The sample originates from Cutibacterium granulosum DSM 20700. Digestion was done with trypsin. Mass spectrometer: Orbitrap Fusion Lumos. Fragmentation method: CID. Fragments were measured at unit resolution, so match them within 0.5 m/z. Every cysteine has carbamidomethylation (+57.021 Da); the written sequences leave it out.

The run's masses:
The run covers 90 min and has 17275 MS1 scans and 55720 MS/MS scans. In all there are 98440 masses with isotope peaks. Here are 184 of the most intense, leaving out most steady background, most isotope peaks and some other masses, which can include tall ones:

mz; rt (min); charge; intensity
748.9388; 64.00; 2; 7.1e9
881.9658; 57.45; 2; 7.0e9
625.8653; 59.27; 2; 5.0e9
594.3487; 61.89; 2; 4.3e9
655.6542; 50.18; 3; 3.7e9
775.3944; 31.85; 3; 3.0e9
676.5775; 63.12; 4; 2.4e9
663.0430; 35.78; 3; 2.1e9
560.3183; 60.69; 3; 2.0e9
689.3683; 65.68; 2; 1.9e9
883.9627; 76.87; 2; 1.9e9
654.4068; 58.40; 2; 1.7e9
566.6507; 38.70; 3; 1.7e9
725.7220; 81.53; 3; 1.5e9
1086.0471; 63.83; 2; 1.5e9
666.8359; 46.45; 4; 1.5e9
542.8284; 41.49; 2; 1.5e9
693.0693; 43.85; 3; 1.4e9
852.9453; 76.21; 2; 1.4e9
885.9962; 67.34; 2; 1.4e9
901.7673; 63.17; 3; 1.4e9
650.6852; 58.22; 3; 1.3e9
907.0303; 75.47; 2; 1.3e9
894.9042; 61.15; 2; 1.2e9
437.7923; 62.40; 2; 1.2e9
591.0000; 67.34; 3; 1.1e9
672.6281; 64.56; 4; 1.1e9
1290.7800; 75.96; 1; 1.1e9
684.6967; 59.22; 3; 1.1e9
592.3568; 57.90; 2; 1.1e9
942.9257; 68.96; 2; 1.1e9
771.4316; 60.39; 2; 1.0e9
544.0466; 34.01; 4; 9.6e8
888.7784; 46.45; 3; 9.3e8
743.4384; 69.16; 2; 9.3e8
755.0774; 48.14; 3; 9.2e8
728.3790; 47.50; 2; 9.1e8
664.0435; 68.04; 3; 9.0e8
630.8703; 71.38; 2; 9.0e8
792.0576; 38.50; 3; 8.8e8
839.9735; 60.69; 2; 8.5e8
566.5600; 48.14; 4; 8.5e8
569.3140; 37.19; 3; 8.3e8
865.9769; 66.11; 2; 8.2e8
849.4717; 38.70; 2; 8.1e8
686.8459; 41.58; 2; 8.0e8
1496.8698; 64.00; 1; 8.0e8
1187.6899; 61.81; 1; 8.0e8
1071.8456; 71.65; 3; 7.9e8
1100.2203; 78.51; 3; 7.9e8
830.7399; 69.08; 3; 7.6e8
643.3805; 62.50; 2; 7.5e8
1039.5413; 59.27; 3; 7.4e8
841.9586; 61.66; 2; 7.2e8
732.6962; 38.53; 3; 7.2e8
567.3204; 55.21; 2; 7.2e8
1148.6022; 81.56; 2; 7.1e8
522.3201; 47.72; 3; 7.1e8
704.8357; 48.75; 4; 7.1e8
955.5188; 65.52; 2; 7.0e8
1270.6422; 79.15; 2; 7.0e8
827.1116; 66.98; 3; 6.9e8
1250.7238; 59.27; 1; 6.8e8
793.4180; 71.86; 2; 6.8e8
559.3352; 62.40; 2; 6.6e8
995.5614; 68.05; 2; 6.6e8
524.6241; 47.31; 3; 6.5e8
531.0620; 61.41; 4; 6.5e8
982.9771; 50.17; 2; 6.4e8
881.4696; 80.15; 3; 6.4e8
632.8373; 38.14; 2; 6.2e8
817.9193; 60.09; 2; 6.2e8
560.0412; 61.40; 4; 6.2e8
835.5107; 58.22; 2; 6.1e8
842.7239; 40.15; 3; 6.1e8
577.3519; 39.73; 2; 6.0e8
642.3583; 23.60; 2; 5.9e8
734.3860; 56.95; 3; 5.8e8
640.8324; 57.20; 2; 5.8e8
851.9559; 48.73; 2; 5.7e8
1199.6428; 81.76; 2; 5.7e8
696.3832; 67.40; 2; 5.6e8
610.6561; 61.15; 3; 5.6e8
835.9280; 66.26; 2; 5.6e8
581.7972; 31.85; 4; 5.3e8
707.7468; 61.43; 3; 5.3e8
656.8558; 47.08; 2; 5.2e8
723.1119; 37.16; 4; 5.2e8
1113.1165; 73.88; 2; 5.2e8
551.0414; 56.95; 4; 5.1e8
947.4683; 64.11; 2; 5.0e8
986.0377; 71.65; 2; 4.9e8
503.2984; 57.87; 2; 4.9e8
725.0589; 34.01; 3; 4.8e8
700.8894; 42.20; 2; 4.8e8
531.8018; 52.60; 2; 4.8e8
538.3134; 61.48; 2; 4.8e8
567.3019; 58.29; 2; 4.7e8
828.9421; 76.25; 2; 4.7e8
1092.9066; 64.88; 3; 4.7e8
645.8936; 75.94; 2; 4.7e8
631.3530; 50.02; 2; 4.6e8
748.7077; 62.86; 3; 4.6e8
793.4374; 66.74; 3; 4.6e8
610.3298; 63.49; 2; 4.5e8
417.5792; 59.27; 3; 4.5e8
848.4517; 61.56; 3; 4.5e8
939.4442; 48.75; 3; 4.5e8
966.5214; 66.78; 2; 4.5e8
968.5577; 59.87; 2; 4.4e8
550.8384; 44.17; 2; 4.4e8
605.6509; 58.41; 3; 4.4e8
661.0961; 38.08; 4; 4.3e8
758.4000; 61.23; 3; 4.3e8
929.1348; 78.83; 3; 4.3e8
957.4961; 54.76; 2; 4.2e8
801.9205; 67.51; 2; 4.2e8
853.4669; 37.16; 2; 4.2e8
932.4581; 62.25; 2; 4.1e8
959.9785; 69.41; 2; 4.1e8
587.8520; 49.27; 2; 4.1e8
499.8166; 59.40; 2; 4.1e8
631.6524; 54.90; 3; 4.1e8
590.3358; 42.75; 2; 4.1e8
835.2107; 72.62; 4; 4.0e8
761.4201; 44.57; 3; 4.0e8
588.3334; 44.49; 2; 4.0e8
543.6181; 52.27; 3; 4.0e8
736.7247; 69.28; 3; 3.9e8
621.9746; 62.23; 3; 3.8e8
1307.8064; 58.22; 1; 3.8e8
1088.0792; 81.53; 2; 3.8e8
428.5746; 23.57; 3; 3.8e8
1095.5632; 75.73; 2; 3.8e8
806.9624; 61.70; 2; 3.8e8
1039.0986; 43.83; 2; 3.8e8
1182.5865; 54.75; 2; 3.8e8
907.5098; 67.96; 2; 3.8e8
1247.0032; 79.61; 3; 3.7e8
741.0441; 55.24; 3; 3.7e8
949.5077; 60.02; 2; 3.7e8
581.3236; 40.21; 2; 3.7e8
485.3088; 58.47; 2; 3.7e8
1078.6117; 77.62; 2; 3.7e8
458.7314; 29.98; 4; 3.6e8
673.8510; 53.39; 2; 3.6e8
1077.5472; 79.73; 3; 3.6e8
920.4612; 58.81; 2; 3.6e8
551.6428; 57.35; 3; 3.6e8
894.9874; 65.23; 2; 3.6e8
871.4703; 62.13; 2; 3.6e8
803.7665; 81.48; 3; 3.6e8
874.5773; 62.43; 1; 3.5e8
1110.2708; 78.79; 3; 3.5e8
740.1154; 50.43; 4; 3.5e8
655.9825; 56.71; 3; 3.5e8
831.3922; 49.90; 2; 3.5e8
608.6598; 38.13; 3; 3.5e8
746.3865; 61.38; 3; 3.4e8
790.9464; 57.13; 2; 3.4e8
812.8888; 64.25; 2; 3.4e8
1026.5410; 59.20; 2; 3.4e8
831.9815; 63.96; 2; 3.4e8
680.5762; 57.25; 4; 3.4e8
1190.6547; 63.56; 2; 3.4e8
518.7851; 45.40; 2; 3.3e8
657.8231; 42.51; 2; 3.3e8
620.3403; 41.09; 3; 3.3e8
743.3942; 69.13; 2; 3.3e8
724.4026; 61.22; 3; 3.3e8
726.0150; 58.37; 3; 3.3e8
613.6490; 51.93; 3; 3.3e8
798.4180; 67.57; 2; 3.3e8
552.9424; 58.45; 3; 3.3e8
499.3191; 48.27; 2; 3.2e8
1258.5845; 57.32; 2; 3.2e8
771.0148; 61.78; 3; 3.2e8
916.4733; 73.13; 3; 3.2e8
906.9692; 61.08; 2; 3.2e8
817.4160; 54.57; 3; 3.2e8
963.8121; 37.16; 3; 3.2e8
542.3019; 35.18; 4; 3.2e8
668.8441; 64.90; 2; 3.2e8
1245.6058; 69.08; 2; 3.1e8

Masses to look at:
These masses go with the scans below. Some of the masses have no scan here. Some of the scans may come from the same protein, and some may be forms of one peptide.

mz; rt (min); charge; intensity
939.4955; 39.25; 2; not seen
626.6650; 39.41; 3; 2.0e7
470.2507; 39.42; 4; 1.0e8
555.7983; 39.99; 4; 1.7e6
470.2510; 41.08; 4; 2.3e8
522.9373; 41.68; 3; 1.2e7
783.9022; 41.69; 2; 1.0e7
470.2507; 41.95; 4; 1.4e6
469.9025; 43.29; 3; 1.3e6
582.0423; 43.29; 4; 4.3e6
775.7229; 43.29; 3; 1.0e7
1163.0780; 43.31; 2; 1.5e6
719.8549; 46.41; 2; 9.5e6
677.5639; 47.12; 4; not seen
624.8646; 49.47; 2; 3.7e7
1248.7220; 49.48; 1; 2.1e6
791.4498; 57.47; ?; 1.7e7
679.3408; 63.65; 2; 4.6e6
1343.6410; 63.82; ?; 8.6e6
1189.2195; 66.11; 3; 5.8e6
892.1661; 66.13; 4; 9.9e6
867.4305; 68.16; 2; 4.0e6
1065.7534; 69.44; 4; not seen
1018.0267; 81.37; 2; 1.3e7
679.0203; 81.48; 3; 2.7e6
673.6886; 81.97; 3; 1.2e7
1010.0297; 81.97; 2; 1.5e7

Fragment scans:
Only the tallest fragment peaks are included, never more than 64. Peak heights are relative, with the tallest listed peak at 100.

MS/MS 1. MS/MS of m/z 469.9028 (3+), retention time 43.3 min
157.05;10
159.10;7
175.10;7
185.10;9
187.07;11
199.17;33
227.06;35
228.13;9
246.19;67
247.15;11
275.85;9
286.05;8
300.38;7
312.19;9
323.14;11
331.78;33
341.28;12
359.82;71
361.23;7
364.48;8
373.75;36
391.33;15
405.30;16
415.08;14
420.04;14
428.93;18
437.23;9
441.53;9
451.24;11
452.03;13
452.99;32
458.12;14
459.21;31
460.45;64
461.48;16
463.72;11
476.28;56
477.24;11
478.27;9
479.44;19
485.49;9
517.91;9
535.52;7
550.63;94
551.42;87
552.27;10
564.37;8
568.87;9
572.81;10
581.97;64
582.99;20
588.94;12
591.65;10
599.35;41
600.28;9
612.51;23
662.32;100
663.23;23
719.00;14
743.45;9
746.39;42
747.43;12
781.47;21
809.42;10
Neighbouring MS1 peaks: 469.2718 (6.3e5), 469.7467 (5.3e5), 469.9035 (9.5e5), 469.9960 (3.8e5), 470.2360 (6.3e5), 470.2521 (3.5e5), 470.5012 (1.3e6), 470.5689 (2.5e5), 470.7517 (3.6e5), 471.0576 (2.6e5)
Ion assignments:
246.19  y2+
361.23  y3+
476.28  y4+
662.32  y5+
331.78  y5++
809.42  y6+
405.30  y6++
612.51  y9++
185.10  b2+
341.28  b3+
599.35  b5+
300.38  b5++
746.39  b6+
373.75  b6++
581.97  b9++
157.05  a2+
159.10  W immonium
477.24  y4+ 13C
600.28  b5+ 13C
663.23  y5+ 13C
747.43  b6+ 13C
Proposed peptide: ALREEFWN(+0.98)DVK
P(correct): 0.98
Alternative assignments: none in contention
Source protein: Succinate dehydrogenase (sdhA, A0A9X5LTU8)

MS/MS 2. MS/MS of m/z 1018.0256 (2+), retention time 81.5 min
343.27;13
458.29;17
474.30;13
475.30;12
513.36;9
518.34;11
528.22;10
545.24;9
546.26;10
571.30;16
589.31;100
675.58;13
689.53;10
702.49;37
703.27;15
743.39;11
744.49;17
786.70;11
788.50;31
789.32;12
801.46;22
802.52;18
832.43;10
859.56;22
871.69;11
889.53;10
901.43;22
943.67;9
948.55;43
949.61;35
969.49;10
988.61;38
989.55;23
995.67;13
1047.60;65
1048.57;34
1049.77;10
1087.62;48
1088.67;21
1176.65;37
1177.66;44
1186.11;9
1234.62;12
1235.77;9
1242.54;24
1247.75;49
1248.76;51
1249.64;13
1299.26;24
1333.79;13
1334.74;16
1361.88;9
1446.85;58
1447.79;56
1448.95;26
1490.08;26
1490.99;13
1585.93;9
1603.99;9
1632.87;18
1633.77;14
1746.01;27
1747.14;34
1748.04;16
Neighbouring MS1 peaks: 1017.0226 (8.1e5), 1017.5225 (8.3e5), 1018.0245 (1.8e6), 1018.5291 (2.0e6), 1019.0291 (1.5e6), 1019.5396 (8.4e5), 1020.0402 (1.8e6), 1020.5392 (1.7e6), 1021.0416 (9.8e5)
Ion assignments:
474.30  y4+
589.31  y5+
702.49  y6+
801.46  y7+
948.55  y8+
1047.60  y9+
1176.65  y10+
1247.75  y11+
546.26  b5+
788.50  b7+
859.56  b8+
988.61  b9+
1087.62  b10+
1234.62  b11+
1333.79  b12+
1446.85  b13+
1632.87  b15+
1746.01  b16+
571.30  y5-H2O+
1585.93  y14-NH3+
518.34  a5+
789.32  b7+ 13C
989.55  b9+ 13C
1048.57  y9+ 13C
1088.67  b10+ 13C
1235.77  b11+ 13C
1447.79  b13+ 13C
1633.77  b15+ 13C
1747.14  b16+ 13C
Proposed peptide: VADFIELAEVM(+15.99)VLDALDR
P(correct): 0.99
Alternative assignments: none in contention
Source protein: Succinate dehydrogenase (sdhA, A0A9X5LTU8)

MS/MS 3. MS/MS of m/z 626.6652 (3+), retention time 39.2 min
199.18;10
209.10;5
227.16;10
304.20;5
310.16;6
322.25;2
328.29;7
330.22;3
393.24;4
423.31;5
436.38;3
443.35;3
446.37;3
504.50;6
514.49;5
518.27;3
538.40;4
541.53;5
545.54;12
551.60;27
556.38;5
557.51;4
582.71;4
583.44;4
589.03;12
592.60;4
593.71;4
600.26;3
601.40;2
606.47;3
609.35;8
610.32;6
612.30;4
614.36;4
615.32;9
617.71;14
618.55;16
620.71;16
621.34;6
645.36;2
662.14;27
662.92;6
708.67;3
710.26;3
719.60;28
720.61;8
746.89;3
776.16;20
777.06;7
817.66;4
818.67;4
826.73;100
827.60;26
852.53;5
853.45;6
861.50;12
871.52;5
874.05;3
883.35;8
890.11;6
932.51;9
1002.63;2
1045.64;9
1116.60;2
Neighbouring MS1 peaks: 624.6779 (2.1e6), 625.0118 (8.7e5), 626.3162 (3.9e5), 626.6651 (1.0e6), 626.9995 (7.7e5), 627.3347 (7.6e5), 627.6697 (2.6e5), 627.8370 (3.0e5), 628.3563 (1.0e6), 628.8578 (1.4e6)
Ion assignments:
645.36  y4+
871.52  y6+
514.49  y7++
662.14  y10++
719.60  y11++
776.16  y12++
826.73  y13++
551.60  y13+++
589.03  y14+++
227.16  b2+
328.29  b3+
556.38  b5+
504.50  b9++
617.71  b11++
852.53  b14++
853.45  y6-H2O+
423.31  b4-H2O+
538.40  b5-H2O+
199.18  a2+
620.71  precursor-H2O+++
Proposed peptide: LLTIN(+0.98)GTHRPEWFHR
P(correct): 0.95
Alternative assignments: none in contention
Source protein: Succinate dehydrogenase (sdhA, A0A9X5LTU8)

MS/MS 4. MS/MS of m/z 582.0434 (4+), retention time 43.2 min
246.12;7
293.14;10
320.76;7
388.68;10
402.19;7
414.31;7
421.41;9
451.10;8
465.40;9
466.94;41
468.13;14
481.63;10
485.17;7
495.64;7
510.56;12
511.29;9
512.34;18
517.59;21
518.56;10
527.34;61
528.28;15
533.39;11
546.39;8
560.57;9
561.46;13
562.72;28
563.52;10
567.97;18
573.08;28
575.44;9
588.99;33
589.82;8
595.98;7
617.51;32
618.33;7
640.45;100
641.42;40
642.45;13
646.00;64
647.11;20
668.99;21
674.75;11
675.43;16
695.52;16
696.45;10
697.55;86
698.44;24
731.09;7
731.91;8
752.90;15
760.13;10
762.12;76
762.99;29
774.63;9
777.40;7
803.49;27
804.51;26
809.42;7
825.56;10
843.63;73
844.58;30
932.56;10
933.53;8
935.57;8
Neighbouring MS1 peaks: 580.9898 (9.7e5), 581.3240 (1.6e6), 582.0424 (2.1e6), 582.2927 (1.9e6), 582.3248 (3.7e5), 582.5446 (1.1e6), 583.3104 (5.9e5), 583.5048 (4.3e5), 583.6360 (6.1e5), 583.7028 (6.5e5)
Ion assignments:
533.39  y5+
777.40  y7+
560.57  y10++
588.99  y11++
668.99  y12++
697.55  y13++
762.12  y14++
843.63  y15++
695.52  y19+++
414.31  b4+
527.34  b5+
640.45  b6+
320.76  b6++
803.49  b7+
402.19  b7++
932.56  b8+
466.94  b8++
575.44  b10++
528.28  b5+ 13C
641.42  b6+ 13C
Proposed peptide: KLGDILYEGCGVSRDEEGLSK
P(correct): 0.99
Alternative assignments: none in contention
Source protein: Succinate dehydrogenase (sdhA, A0A9X5LTU8)

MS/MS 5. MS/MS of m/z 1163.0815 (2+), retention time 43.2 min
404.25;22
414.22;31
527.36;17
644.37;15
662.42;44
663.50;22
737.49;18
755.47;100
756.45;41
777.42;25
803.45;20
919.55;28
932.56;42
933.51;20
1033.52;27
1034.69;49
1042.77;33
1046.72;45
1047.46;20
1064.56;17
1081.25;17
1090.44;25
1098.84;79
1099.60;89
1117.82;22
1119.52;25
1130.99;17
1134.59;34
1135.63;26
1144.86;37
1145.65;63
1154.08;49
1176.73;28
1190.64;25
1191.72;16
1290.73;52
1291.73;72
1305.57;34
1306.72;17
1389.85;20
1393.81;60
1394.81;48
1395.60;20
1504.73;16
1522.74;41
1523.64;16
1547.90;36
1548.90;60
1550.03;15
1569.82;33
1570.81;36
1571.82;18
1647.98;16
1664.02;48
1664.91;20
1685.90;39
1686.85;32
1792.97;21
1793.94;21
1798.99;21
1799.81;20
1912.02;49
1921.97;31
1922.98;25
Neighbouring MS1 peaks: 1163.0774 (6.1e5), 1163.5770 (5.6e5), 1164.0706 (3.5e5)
The same neutral mass as scan 4, in a different charge state and at about the same time. Shared peaks include scan 4's b4+, b5+, b7+, b8+ and y7+.
Ion assignments:
404.25  y4+
662.42  y6+
777.42  y7+
933.51  y8+
1119.52  y10+
1176.73  y11+
1393.81  y13+
1522.74  y14+
1685.90  y15+
1798.99  y16+
1912.02  y17+
1042.77  y19++
414.22  b4+
527.36  b5+
803.45  b7+
932.56  b8+
1548.90  b14+
1664.02  b15+
1792.97  b16+
1921.97  b17+
1046.72  b19++
644.37  y6-H2O+
1504.73  y14-H2O+
1154.08  precursor-H2O++
663.50  y6+ 13C
1394.81  y13+ 13C
1523.64  y14+ 13C
1550.03  b14+ 13C
1664.91  b15+ 13C
1686.85  y15+ 13C
1793.94  b16+ 13C
1799.81  y16+ 13C
1922.98  b17+ 13C
Proposed peptide: KLGDILYEGCGVSRDEEGLSK
P(correct): 0.90
Alternative assignments: none in contention
Source protein: Succinate dehydrogenase (sdhA, A0A9X5LTU8)

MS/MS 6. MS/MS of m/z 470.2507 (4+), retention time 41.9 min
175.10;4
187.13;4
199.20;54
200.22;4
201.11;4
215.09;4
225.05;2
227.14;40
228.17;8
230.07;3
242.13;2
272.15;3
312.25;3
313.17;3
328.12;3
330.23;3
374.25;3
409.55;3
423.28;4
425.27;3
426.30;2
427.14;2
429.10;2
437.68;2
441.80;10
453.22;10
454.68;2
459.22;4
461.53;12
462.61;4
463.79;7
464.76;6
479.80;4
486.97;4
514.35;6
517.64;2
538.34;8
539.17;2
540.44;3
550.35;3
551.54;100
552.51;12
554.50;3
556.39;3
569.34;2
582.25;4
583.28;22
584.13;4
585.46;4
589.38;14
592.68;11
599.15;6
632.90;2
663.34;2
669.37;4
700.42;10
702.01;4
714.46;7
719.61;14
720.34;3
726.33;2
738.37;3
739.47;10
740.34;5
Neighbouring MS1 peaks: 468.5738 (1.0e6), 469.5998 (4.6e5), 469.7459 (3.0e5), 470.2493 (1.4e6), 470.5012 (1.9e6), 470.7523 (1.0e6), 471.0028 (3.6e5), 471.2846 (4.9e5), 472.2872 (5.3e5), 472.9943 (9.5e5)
The same neutral mass as scan 3, in a different charge state, but 3 min later. Recurring here: scan 3's b2+, b5+, y11++, y13+++ and y14+++.
Ion assignments:
175.10  y1+
312.25  y2+
459.22  y3+
441.80  y10+++
719.61  y11++
551.54  y13+++
589.38  y14+++
227.14  b2+
556.39  b5+
714.46  b7+
199.20  a2+
583.28  y8++ or y14-H2O+++
Proposed peptide: LLTIN(+0.98)GTHRPEWFHR
P(correct): 0.95
Alternative assignments: none in contention
Source protein: Succinate dehydrogenase (sdhA, A0A9X5LTU8)

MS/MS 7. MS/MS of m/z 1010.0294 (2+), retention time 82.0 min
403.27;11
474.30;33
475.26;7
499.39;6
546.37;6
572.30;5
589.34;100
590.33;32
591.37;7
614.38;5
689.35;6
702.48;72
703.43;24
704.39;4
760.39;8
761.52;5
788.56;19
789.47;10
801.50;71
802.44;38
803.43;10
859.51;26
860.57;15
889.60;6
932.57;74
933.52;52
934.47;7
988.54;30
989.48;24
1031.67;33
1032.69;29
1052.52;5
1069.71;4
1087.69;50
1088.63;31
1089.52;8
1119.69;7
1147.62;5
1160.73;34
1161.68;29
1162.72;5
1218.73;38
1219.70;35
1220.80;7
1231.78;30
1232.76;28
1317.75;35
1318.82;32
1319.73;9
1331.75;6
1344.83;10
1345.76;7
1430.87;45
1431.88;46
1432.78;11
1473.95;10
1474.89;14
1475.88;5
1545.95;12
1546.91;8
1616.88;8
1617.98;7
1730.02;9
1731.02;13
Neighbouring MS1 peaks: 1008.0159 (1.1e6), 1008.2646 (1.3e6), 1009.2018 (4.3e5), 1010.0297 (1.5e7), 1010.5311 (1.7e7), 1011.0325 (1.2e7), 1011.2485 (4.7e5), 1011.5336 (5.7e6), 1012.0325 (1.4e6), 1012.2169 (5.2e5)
Compared with scan 2, this peptide measures about 15.99 Da lighter. The peaks in common include scan 2's b7+, b8+, b9+, b10+, y4+, y5+, y6+ and y7+. Moved by the same mass: scan 2's b11+ to 1218.73, b12+ to 1317.75, b13+ to 1430.87, b15+ to 1616.88, b16+ to 1730.02.
Ion assignments:
403.27  y3+
474.30  y4+
589.34  y5+
702.48  y6+
801.50  y7+
932.57  y8+
1031.67  y9+
1160.73  y10+
1231.78  y11+
1344.83  y12+
1473.95  y13+
546.37  b5+
788.56  b7+
859.51  b8+
988.54  b9+
1087.69  b10+
1218.73  b11+
1317.75  b12+
1430.87  b13+
1545.95  b14+
1616.88  b15+
1730.02  b16+
572.30  y5-NH3+
1069.71  b10-H2O+
760.39  a7+
475.26  y4+ 13C
590.33  y5+ 13C
703.43  y6+ 13C
789.47  b7+ 13C
802.44  y7+ 13C
860.57  b8+ 13C
933.52  y8+ 13C
989.48  b9+ 13C
1088.63  b10+ 13C
1161.68  y10+ 13C
1219.70  b11+ 13C
1232.76  y11+ 13C
1318.82  b12+ 13C
1345.76  y12+ 13C
1431.88  b13+ 13C
1546.91  b14+ 13C
1617.98  b15+ 13C
Proposed peptide: VADFIELAEVMVLDALDR
P(correct): 0.99
Alternative assignments: none in contention
Source protein: Succinate dehydrogenase (sdhA, A0A9X5LTU8)

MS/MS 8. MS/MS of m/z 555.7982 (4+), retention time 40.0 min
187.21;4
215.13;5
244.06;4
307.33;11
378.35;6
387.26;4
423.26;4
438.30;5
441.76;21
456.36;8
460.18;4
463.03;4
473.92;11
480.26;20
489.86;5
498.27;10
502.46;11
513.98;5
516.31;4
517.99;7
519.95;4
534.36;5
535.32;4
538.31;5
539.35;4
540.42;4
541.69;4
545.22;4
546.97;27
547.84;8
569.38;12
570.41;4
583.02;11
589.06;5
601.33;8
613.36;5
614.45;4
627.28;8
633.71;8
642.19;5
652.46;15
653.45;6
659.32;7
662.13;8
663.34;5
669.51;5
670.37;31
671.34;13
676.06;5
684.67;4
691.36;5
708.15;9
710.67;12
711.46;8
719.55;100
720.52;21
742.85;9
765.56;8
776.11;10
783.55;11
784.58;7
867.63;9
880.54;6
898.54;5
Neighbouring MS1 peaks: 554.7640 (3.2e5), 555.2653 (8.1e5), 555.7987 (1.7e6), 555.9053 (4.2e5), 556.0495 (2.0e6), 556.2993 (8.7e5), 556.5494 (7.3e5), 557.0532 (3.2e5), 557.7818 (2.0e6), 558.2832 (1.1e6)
Compared with scan 3, the neutral mass is about 342.19 Da heavier. Shared peaks include scan 3's y10++, y11++ and y12++. Shifted by that mass: scan 3's b2+ to 569.38 (b5+ here), b3+ to 670.37 (b6+ here), b5+ to 898.54 (b8+ here).
Ion assignments:
633.71  y9++
662.13  y10++
441.76  y10+++
719.55  y11++
480.26  y11+++
776.11  y12++
215.13  b2+
456.36  b4+
569.38  b5+
670.37  b6+
783.55  b7+
898.54  b8+
438.30  b4-H2O+
652.46  b6-H2O+
765.56  b7-H2O+
880.54  b8-H2O+
187.21  a2+
570.41  b5+ 13C
671.34  b6+ 13C
784.58  b7+ 13C
Proposed peptide: VDKLLTIN(+0.98)GTHRPEWFHR
P(correct): 0.70
Alternative assignments: something else 0.30
Source protein: Succinate dehydrogenase (sdhA, A0A9X5LTU8), if the peptide is right

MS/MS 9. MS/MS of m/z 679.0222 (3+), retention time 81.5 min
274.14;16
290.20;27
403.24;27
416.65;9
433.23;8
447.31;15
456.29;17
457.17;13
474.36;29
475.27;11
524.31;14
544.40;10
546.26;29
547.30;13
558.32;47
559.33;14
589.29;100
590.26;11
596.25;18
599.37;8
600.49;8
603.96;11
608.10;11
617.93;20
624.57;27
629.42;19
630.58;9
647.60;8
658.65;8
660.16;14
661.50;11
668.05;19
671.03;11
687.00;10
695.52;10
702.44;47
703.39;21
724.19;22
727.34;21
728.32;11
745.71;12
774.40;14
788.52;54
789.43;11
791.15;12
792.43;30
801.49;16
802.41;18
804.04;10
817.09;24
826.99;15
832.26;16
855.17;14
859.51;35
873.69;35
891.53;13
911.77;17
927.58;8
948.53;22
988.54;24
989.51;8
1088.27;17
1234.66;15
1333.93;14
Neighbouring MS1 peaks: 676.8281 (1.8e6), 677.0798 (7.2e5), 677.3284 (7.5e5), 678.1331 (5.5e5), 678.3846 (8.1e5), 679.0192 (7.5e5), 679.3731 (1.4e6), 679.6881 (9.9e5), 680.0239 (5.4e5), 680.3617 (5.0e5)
The same neutral mass as scan 2, in a different charge state and at about the same time. The peaks in common include scan 2's b8+, b9+, b11+, y4+, y5+, y6+, y7+ and y8+.
Ion assignments:
290.20  y2+
403.24  y3+
474.36  y4+
589.29  y5+
702.44  y6+
801.49  y7+
948.53  y8+
524.31  y9++
624.57  y11++
745.71  y13++
433.23  b4+
546.26  b5+
788.52  b7+
859.51  b8+
988.54  b9+
544.40  b10++
1234.66  b11+
617.93  b11++
724.19  b13++
817.09  b15++
873.69  b16++
456.29  y4-H2O+
475.27  y4+ 13C
547.30  b5+ 13C
590.26  y5+ 13C
703.39  y6+ 13C
789.43  b7+ 13C
989.51  b9+ 13C
Proposed peptide: VADFIELAEVM(+15.99)VLDALDR
P(correct): 0.99
Alternative assignments: none in contention
Source protein: Succinate dehydrogenase (sdhA, A0A9X5LTU8)

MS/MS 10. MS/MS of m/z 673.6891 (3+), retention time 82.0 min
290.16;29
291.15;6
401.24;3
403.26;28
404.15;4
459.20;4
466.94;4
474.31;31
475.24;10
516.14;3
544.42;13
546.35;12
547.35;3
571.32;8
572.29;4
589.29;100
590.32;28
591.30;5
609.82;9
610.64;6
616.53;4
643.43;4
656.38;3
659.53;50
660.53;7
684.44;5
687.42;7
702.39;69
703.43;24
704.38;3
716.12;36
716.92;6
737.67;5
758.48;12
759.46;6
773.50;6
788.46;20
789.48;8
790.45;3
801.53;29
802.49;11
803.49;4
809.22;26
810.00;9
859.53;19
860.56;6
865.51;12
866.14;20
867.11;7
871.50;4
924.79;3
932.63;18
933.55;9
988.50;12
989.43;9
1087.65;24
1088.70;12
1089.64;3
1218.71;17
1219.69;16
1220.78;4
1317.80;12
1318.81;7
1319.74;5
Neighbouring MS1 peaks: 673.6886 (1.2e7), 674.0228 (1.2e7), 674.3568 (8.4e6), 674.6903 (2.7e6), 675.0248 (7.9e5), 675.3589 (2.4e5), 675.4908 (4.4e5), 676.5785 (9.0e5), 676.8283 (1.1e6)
Same neutral mass as scan 7, in a different charge state and at about the same time. Recurring here: scan 7's b11+, b12+, y3+, y4+, y5+, y6+, y7+ and y8+.
Ion assignments:
290.16  y2+
403.26  y3+
474.31  y4+
589.29  y5+
702.39  y6+
801.53  y7+
401.24  y7++
932.63  y8+
466.94  y8++
616.53  y11++
737.67  y13++
546.35  b5+
788.46  b7+
859.53  b8+
988.50  b9+
1087.65  b10+
544.42  b10++
1218.71  b11+
609.82  b11++
1317.80  b12+
659.53  b12++
716.12  b13++
773.50  b14++
809.22  b15++
865.51  b16++
571.32  y5-H2O+
684.44  y6-H2O+
404.15  y3+ 13C
475.24  y4+ 13C
547.35  b5+ 13C
590.32  y5+ 13C
703.43  y6+ 13C
789.48  b7+ 13C
802.49  y7+ 13C
860.56  b8+ 13C
933.55  y8+ 13C
989.43  b9+ 13C
1088.70  b10+ 13C
1219.69  b11+ 13C
1318.81  b12+ 13C
Proposed peptide: VADFIELAEVMVLDALDR
P(correct): 0.99
Alternative assignments: none in contention
Source protein: Succinate dehydrogenase (sdhA, A0A9X5LTU8)

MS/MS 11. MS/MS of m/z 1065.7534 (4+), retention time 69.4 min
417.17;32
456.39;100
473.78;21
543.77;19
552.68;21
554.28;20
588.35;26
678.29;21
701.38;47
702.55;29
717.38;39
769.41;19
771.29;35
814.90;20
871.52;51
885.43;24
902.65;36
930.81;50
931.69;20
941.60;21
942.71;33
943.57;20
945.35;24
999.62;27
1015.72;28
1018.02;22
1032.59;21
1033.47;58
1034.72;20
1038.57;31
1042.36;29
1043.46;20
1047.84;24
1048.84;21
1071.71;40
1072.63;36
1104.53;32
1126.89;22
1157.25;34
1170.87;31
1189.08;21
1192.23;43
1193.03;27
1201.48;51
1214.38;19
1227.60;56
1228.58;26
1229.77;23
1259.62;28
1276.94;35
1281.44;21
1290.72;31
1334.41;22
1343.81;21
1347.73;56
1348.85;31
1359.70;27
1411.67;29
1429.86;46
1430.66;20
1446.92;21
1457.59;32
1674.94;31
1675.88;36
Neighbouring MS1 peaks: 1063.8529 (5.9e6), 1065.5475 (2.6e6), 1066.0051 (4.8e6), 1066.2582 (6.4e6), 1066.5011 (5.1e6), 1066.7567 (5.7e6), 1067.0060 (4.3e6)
Ion assignments:
417.17  y4+
554.28  y5+
717.38  y6+
473.78  y8++
1033.47  y9+
1104.53  y10+
1290.72  y12+
1347.73  y13+
1446.92  y14+
1411.67  y26++
941.60  y26+++
1359.70  y38+++
1334.41  b25++
1457.59  b27++
1348.85  y13+ 13C
Proposed peptide: IAPGAHFTMGGLWVNYDHMSTIPGLFVGGEASNN(+0.98)YHGANR
P(correct): 0.60
Alternative assignments: IAPGAHFTMGGLWVNYDHMSTIPGLFVGGEASN(+0.98)NYHGANR 0.25; something else 0.15
Localization is not certain.
Source protein: Succinate dehydrogenase (sdhA, A0A9X5LTU8)

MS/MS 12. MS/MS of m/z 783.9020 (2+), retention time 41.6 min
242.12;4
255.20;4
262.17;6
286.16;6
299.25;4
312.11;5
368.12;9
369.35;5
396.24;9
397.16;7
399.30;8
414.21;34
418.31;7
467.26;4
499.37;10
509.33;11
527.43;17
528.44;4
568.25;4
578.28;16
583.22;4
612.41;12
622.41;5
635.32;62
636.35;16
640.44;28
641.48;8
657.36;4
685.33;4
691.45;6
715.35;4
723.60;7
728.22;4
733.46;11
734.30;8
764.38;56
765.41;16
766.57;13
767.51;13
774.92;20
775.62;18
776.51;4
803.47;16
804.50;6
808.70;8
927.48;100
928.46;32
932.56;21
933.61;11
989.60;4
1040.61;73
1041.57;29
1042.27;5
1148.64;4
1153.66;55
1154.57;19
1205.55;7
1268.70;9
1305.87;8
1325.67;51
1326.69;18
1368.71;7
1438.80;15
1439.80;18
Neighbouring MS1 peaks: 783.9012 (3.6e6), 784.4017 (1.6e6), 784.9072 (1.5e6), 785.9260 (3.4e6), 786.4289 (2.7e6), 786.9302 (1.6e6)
Compared with scan 4, this peptide measures about 758.36 Da lighter. The peaks in common include that scan's b4+, b5+, b6+, b7+ and b8+.
Ion assignments:
262.17  y2+
418.31  y4+
578.28  y5+
635.32  y6+
764.38  y7+
927.48  y8+
1040.61  y9+
1153.66  y10+
1268.70  y11+
1325.67  y12+
1438.80  y13+
242.12  b2+
299.25  b3+
414.21  b4+
527.43  b5+
640.44  b6+
803.47  b7+
932.56  b8+
989.60  b9+
396.24  b4-H2O+
509.33  b5-H2O+
622.41  b6-H2O+
499.37  a5+
612.41  a6+
774.92  precursor-H2O++
528.44  b5+ 13C
636.35  y6+ 13C
641.48  b6+ 13C
765.41  y7+ 13C
804.50  b7+ 13C
928.46  y8+ 13C
933.61  b8+ 13C
1041.57  y9+ 13C
1154.57  y10+ 13C
1326.69  y12+ 13C
Proposed peptide: KLGDILYEGCGVSR
P(correct): 0.99
Alternative assignments: none in contention
Source protein: Succinate dehydrogenase (sdhA, A0A9X5LTU8)

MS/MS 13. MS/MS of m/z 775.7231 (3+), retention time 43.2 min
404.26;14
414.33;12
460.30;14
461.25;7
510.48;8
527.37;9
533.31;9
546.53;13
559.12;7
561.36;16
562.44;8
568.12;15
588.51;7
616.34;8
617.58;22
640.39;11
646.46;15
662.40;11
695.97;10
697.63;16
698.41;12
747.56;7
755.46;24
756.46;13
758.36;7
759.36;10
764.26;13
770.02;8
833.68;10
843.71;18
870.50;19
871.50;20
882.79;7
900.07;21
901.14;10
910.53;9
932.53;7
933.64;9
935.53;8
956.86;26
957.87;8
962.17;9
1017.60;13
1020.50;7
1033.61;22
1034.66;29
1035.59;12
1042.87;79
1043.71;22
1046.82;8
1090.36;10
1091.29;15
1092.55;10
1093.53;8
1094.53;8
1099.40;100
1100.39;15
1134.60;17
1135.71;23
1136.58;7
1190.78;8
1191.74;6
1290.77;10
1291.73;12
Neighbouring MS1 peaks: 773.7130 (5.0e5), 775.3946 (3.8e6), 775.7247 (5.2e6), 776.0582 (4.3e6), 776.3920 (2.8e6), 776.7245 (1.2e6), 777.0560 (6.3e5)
The same neutral mass as scan 5, at another charge and at about the same time. Recurring here: scan 5's b4+, b5+, b8+, b19++, y4+, y6+, y8+ and y19++.
Ion assignments:
404.26  y4+
533.31  y5+
662.40  y6+
933.64  y8+
1020.50  y9+
843.71  y15++
900.07  y16++
956.86  y17++
1042.87  y19++
1099.40  y20++
414.33  b4+
527.37  b5+
640.39  b6+
932.53  b8+
1046.82  b19++
759.36  y7-H2O+
770.02  precursor-H2O+++
Proposed peptide: KLGDILYEGCGVSRDEEGLSK
P(correct): 0.99
Alternative assignments: none in contention
Source protein: Succinate dehydrogenase (sdhA, A0A9X5LTU8)

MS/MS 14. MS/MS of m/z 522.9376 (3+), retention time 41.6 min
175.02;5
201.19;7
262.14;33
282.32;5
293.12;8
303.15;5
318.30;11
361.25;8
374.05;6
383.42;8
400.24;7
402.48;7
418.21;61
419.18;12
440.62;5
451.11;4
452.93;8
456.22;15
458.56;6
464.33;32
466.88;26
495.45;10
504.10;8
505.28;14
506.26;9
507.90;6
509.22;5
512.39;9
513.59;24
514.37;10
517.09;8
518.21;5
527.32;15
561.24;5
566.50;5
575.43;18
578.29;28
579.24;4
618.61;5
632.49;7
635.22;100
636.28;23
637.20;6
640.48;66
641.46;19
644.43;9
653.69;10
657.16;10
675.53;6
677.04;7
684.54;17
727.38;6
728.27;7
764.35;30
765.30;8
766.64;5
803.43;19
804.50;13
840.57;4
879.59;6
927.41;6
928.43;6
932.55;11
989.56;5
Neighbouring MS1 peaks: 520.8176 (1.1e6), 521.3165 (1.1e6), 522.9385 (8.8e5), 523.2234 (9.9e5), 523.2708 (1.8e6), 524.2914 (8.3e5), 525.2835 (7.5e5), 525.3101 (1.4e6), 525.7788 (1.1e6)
Same neutral mass as scan 12, in a different charge state and at about the same time. Shared peaks include that scan's b8+, b9+, y2+, y4+, y5+, y6+, y7+ and y8+.
Ion assignments:
175.02  y1+
262.14  y2+
361.25  y3+
418.21  y4+
578.29  y5+
635.22  y6+
318.30  y6++
764.35  y7+
927.41  y8+
464.33  y8++
527.32  b5+
640.48  b6+
803.43  b7+
402.48  b7++
932.55  b8+
466.88  b8++
989.56  b9+
495.45  b9++
575.43  b10++
653.69  b12++
400.24  y4-H2O+
561.24  y5-NH3+
509.22  b5-H2O+
644.43  b12-H2O++
517.09  precursor-H2O+++
419.18  y4+ 13C
579.24  y5+ 13C
636.28  y6+ 13C
641.46  b6+ 13C
765.30  y7+ 13C
804.50  b7+ 13C
Proposed peptide: KLGDILYEGCGVSR
P(correct): 0.99
Alternative assignments: none in contention
Source protein: Succinate dehydrogenase (sdhA, A0A9X5LTU8)

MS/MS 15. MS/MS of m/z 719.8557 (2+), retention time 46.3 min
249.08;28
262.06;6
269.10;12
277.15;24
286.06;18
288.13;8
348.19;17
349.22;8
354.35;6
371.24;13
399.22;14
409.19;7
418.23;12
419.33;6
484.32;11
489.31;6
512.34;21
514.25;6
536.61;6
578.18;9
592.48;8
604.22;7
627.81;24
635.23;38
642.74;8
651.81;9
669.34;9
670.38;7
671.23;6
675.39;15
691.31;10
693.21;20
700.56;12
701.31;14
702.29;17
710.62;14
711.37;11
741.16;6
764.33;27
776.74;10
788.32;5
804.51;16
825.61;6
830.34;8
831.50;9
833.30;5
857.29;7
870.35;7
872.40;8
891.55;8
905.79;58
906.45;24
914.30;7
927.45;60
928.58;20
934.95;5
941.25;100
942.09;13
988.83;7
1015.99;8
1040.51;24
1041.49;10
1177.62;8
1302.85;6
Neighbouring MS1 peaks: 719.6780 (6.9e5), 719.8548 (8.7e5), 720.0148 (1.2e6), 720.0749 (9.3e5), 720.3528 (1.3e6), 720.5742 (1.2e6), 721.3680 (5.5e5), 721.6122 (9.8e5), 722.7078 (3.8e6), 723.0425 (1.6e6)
Relative to scan 12, this peptide measures about 128.09 Da lighter. Shared peaks include scan 12's y2+, y4+, y5+, y6+, y7+, y8+ and y9+. Moved by the same mass: that scan's b4+ to 286.06 (b3+ here), b5+ to 399.22 (b4+ here), b6+ to 512.34 (b5+ here), b7+ to 675.39 (b6+ here), b8+ to 804.51 (b7+ here).
Ion assignments:
262.06  y2+
418.23  y4+
578.18  y5+
635.23  y6+
764.33  y7+
927.45  y8+
1040.51  y9+
286.06  b3+
399.22  b4+
512.34  b5+
675.39  b6+
804.51  b7+
1177.62  b11+
269.10  b3-NH3+
371.24  a4+
484.32  a5+
928.58  y8+ 13C
1041.49  y9+ 13C
Proposed peptide: LGDILYEGCGVSR
P(correct): 0.99
Alternative assignments: none in contention
Source protein: Succinate dehydrogenase (sdhA, A0A9X5LTU8)

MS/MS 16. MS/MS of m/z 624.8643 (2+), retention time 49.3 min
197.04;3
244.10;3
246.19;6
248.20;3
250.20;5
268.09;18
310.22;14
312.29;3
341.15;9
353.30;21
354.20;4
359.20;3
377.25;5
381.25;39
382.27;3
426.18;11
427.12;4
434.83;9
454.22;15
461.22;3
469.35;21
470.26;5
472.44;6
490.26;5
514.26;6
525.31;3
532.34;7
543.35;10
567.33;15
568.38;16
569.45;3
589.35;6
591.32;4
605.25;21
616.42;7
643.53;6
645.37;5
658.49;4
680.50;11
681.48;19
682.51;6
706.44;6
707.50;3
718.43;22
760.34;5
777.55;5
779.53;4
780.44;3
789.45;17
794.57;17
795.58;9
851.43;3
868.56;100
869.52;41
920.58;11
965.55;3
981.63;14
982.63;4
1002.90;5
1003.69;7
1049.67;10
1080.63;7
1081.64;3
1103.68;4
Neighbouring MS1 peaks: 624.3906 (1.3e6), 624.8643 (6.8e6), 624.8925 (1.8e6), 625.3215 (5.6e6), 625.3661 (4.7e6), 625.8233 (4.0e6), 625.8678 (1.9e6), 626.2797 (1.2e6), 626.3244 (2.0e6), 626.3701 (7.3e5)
Ion assignments:
246.19  y2+
472.44  y4+
543.35  y5+
658.49  y6+
868.56  y8+
434.83  y8++
981.63  y9+
1080.63  y10+
589.35  y11++
268.09  b3+
381.25  b4+
591.32  b6+
706.44  b7+
777.55  b8+
1003.69  b10+
454.22  y4-H2O+
525.31  y5-H2O+
851.43  y8-NH3+
250.20  b3-H2O+
353.30  a4+
382.27  b4+ 13C
707.50  b7+ 13C
869.52  y8+ 13C
982.63  y9+ 13C
1081.64  y10+ 13C
Proposed peptide: APVLPLDAPEVK
P(correct): 0.99
Alternative assignments: none in contention
Source protein: Succinate dehydrogenase (sdhA, A0A9X5LTU8)

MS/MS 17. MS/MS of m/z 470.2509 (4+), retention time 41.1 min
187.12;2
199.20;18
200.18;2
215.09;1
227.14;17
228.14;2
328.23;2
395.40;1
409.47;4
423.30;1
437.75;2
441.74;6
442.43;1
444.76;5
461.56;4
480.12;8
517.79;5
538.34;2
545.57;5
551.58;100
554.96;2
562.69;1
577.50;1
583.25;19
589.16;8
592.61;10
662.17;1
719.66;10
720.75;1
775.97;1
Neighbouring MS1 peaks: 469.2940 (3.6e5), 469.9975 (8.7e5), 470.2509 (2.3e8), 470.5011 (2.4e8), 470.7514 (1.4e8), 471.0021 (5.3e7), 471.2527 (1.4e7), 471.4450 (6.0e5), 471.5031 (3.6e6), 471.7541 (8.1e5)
The same neutral mass as scan 3, at another charge, but 2 min later. Recurring here: that scan's b2+, y11++, y13+++ and y14+++.
Ion assignments:
441.74  y10+++
719.66  y11++
480.12  y11+++
517.79  y12+++
551.58  y13+++
589.16  y14+++
227.14  b2+
199.20  a2+
583.25  y8++ or y14-H2O+++
Proposed peptide: LLTIN(+0.98)GTHRPEWFHR
P(correct): 0.70
Alternative assignments: LLTINGTHR(+0.98)PEWFHR 0.15; something else 0.15
Localization is not certain.
Source protein: Succinate dehydrogenase (sdhA, A0A9X5LTU8)

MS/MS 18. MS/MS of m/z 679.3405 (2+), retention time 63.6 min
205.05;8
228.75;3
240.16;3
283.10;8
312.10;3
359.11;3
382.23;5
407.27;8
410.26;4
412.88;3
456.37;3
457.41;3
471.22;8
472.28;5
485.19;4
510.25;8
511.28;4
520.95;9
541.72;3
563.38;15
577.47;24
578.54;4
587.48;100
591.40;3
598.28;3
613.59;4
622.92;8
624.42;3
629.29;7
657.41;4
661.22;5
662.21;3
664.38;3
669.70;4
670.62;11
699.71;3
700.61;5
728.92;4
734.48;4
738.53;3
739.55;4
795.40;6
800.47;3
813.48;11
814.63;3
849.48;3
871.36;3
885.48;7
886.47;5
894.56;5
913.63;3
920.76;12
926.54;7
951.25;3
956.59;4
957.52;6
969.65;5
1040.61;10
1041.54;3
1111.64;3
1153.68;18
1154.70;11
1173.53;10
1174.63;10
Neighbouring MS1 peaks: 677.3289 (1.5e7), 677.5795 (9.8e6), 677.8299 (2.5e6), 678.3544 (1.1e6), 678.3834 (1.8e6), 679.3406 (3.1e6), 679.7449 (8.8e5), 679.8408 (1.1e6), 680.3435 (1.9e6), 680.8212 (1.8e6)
Ion assignments:
205.05  y1+
563.38  y5+
664.38  y6+
1173.53  y11+
587.48  y11++
622.92  y12++
410.26  b5+
795.40  b8+
926.54  b9+
1040.61  b11+
520.95  b11++
1153.68  b12+
577.47  b12++
382.23  a5+
670.62  precursor-H2O++
1041.54  b11+ 13C
1154.70  b12+ 13C
Proposed peptide: IAPGAHFTMGGLW
P(correct): 0.99
Alternative assignments: none in contention
Source protein: Succinate dehydrogenase (sdhA, A0A9X5LTU8)

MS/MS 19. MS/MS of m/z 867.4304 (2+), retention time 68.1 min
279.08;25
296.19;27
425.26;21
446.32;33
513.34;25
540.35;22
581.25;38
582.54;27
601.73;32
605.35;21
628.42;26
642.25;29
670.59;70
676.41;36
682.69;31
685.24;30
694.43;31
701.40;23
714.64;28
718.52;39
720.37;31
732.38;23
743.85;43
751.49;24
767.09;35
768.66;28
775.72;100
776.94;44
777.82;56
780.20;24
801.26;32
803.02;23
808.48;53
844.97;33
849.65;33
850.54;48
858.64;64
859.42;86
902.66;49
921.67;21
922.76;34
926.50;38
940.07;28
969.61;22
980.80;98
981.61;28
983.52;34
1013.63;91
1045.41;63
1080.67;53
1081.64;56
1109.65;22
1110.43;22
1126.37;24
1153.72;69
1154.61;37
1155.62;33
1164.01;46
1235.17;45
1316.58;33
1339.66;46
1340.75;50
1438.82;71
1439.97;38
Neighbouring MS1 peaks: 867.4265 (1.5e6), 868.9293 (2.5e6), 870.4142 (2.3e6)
Compared with scan 18, the neutral mass is about 376.18 Da heavier. Recurring here: scan 18's b9+ and b12+. Shifted by that mass: scan 18's y1+ to 581.25 (y4+ here).
Ion assignments:
296.19  y2+
581.25  y4+
751.49  y6+
808.48  y7+
926.50  b9+
983.52  b10+
1153.72  b12+
1339.66  b13+
1438.82  b14+
279.08  y2-NH3+
676.41  y5-H2O+ or b7-H2O+
694.43  y5+ or b7+
858.64  precursor-H2O++
1154.61  b12+ 13C
1439.97  b14+ 13C
Proposed peptide: IAPGAHFTMGGLWVNY
P(correct): 0.99
Alternative assignments: none in contention
Source protein: Succinate dehydrogenase (sdhA, A0A9X5LTU8)

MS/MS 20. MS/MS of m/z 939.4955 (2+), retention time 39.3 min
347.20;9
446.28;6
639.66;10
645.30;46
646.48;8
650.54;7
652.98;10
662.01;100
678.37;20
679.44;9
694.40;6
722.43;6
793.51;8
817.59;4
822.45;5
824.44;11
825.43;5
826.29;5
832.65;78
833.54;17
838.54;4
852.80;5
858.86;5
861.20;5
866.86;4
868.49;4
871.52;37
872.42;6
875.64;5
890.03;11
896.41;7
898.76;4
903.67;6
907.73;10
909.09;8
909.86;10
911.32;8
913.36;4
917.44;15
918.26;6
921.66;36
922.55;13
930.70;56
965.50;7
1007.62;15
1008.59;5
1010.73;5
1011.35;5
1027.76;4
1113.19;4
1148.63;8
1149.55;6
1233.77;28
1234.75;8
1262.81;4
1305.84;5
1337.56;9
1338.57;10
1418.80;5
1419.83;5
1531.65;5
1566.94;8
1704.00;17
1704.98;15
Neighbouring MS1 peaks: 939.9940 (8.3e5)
Same neutral mass as scan 3, in a different charge state and at about the same time. Shared peaks include scan 3's y4+, y6+ and y10++.
Ion assignments:
645.30  y4+
871.52  y6+
662.01  y10++
1007.62  b9+
1233.77  b11+
1566.94  b13+
1704.00  b14+
1010.73  y7-NH3+
1305.84  y10-NH3+
652.98  y10-H2O++
817.59  y13-H2O++
930.70  precursor-H2O++
646.48  y4+ 13C
872.42  y6+ 13C
1008.59  b9+ 13C
1234.75  b11+ 13C
1704.98  b14+ 13C
Proposed peptide: LLTIN(+0.98)GTHRPEWFHR
P(correct): 0.90
Alternative assignments: none in contention
Source protein: Succinate dehydrogenase (sdhA, A0A9X5LTU8)

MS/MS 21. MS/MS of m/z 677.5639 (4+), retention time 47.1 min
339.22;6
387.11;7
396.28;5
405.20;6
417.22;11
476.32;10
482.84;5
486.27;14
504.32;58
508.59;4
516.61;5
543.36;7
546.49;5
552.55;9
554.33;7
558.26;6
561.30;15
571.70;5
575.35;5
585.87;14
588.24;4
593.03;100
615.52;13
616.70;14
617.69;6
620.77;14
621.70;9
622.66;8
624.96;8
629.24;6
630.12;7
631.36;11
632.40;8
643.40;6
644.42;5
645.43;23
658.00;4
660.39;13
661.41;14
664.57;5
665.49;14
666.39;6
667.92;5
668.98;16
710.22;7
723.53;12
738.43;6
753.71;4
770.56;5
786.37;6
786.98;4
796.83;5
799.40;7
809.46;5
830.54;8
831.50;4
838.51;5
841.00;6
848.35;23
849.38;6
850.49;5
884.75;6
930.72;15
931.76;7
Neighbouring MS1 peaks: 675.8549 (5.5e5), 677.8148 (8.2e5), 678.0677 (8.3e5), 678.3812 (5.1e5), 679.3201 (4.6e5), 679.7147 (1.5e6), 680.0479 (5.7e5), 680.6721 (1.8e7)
Ion assignments:
417.22  y4+
554.33  y5+
552.55  y10++
616.70  y11++
645.43  y12++
723.53  y14++
796.83  y15++
930.72  y18++
620.77  y18+++
848.35  b7+
849.38  b7+ 13C
Proposed peptide: YDHMSTIPGLFVGGEASNNYHGANR
P(correct): 0.98
Alternative assignments: none in contention
Source protein: Succinate dehydrogenase (sdhA, A0A9X5LTU8)

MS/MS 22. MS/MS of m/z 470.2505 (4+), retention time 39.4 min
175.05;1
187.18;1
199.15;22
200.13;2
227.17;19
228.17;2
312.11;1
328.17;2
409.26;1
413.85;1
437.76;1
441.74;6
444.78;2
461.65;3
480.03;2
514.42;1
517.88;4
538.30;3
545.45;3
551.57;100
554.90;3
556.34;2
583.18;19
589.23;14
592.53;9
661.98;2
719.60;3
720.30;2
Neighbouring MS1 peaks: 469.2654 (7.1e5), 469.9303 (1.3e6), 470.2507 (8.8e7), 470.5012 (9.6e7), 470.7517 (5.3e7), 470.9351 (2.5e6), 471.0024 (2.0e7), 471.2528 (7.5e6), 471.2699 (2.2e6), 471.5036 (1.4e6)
The same precursor as scan 6, but 3 min earlier. Shared peaks include scan 6's b2+, y10+++, y11++, y13+++ and y14+++.
Ion assignments:
441.74  y10+++
719.60  y11++
517.88  y12+++
551.57  y13+++
589.23  y14+++
227.17  b2+
538.30  b5-H2O+
199.15  a2+
583.18  y8++ or y14-H2O+++
Proposed peptide: LLTIN(+0.98)GTHRPEWFHR
P(correct): 0.95
Alternative assignments: none in contention
Source protein: Succinate dehydrogenase (sdhA, A0A9X5LTU8)

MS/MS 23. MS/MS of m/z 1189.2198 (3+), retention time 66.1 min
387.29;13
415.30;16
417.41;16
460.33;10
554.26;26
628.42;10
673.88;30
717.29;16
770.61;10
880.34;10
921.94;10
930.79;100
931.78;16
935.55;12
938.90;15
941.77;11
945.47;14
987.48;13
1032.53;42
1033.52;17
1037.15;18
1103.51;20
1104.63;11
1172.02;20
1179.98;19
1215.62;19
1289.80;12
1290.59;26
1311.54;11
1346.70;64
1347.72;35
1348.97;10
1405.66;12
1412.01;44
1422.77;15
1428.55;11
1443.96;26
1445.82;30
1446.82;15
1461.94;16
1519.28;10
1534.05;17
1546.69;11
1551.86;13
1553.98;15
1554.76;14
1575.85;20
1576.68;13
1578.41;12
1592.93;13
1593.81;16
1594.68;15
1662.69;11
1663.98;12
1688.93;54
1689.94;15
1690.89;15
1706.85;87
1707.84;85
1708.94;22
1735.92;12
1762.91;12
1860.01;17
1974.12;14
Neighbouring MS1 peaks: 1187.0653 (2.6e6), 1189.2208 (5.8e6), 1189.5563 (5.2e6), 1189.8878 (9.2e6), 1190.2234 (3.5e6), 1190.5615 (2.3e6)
Relative to scan 21, the neutral mass is about 858.41 Da heavier. The peaks in common include scan 21's y4+, y5+ and y18++. Moved by the same mass: that scan's b7+ to 1706.85 (b15+ here).
Ion assignments:
417.41  y4+
554.26  y5+
717.29  y6+
945.47  y8+
1032.53  y9+
1103.51  y10+
1289.80  y12+
1346.70  y13+
673.88  y13++
1445.82  y14+
1592.93  y15+
1762.91  y17+
1860.01  y18+
930.79  y18++
1553.98  y28++
460.33  b5+
1405.66  b12+
1593.81  b14+
1706.85  b15+
1974.12  b18+
1311.54  b25++
628.42  b6-H2O+
987.48  b18++ or y19++
1688.93  b15-H2O+ or y16-NH3+
1033.52  y9+ 13C
1104.63  y10+ 13C
1347.72  y13+ 13C
1446.82  y14+ 13C
1594.68  b14+ 13C
1707.84  b15+ 13C
Proposed peptide: TMGGLWVNYDHMSTIPGLFVGGEASNNYHGANR
P(correct): 0.99
Alternative assignments: none in contention
Source protein: Succinate dehydrogenase (sdhA, A0A9X5LTU8)

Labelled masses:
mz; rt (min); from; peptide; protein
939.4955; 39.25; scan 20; LLTIN(+0.98)GTHRPEWFHR; sdhA
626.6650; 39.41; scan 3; LLTIN(+0.98)GTHRPEWFHR; sdhA
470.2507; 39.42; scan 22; LLTIN(+0.98)GTHRPEWFHR; sdhA
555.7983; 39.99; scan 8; VDKLLTIN(+0.98)GTHRPEWFHR (uncertain); sdhA, if the peptide is right
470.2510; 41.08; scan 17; LLTIN(+0.98)GTHRPEWFHR (site uncertain); sdhA
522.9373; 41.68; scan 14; KLGDILYEGCGVSR; sdhA
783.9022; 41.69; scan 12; KLGDILYEGCGVSR; sdhA
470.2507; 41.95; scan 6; LLTIN(+0.98)GTHRPEWFHR; sdhA
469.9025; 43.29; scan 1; ALREEFWN(+0.98)DVK; sdhA
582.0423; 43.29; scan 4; KLGDILYEGCGVSRDEEGLSK; sdhA
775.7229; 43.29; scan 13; KLGDILYEGCGVSRDEEGLSK; sdhA
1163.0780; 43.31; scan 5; KLGDILYEGCGVSRDEEGLSK; sdhA
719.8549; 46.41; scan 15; LGDILYEGCGVSR; sdhA
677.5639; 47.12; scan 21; YDHMSTIPGLFVGGEASNNYHGANR; sdhA
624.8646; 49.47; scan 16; APVLPLDAPEVK; sdhA
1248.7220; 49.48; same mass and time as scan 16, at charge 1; APVLPLDAPEVK; sdhA
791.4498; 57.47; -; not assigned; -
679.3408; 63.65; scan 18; IAPGAHFTMGGLW; sdhA
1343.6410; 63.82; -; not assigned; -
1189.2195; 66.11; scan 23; TMGGLWVNYDHMSTIPGLFVGGEASNNYHGANR; sdhA
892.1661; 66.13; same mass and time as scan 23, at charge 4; TMGGLWVNYDHMSTIPGLFVGGEASNNYHGANR; sdhA
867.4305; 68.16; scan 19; IAPGAHFTMGGLWVNY; sdhA
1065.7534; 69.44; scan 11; IAPGAHFTMGGLWVNYDHMSTIPGLFVGGEASNN(+0.98)YHGANR (site uncertain); sdhA
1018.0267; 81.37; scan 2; VADFIELAEVM(+15.99)VLDALDR; sdhA
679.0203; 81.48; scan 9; VADFIELAEVM(+15.99)VLDALDR; sdhA
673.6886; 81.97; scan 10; VADFIELAEVMVLDALDR; sdhA
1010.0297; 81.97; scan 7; VADFIELAEVMVLDALDR; sdhA

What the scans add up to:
- Scans 1, 2, 3, 4, 5, 6, 7, 9, 10, 11, 12, 13, 14, 15, 16, 17, 18, 19, 20, 21, 22 and 23: 12 peptides of Succinate dehydrogenase (sdhA, A0A9X5LTU8). These scans cover residues 409-448, 479-490, 503-538, 545-555 and 573-590 of its 650 residues. Scan 8 may belong here too.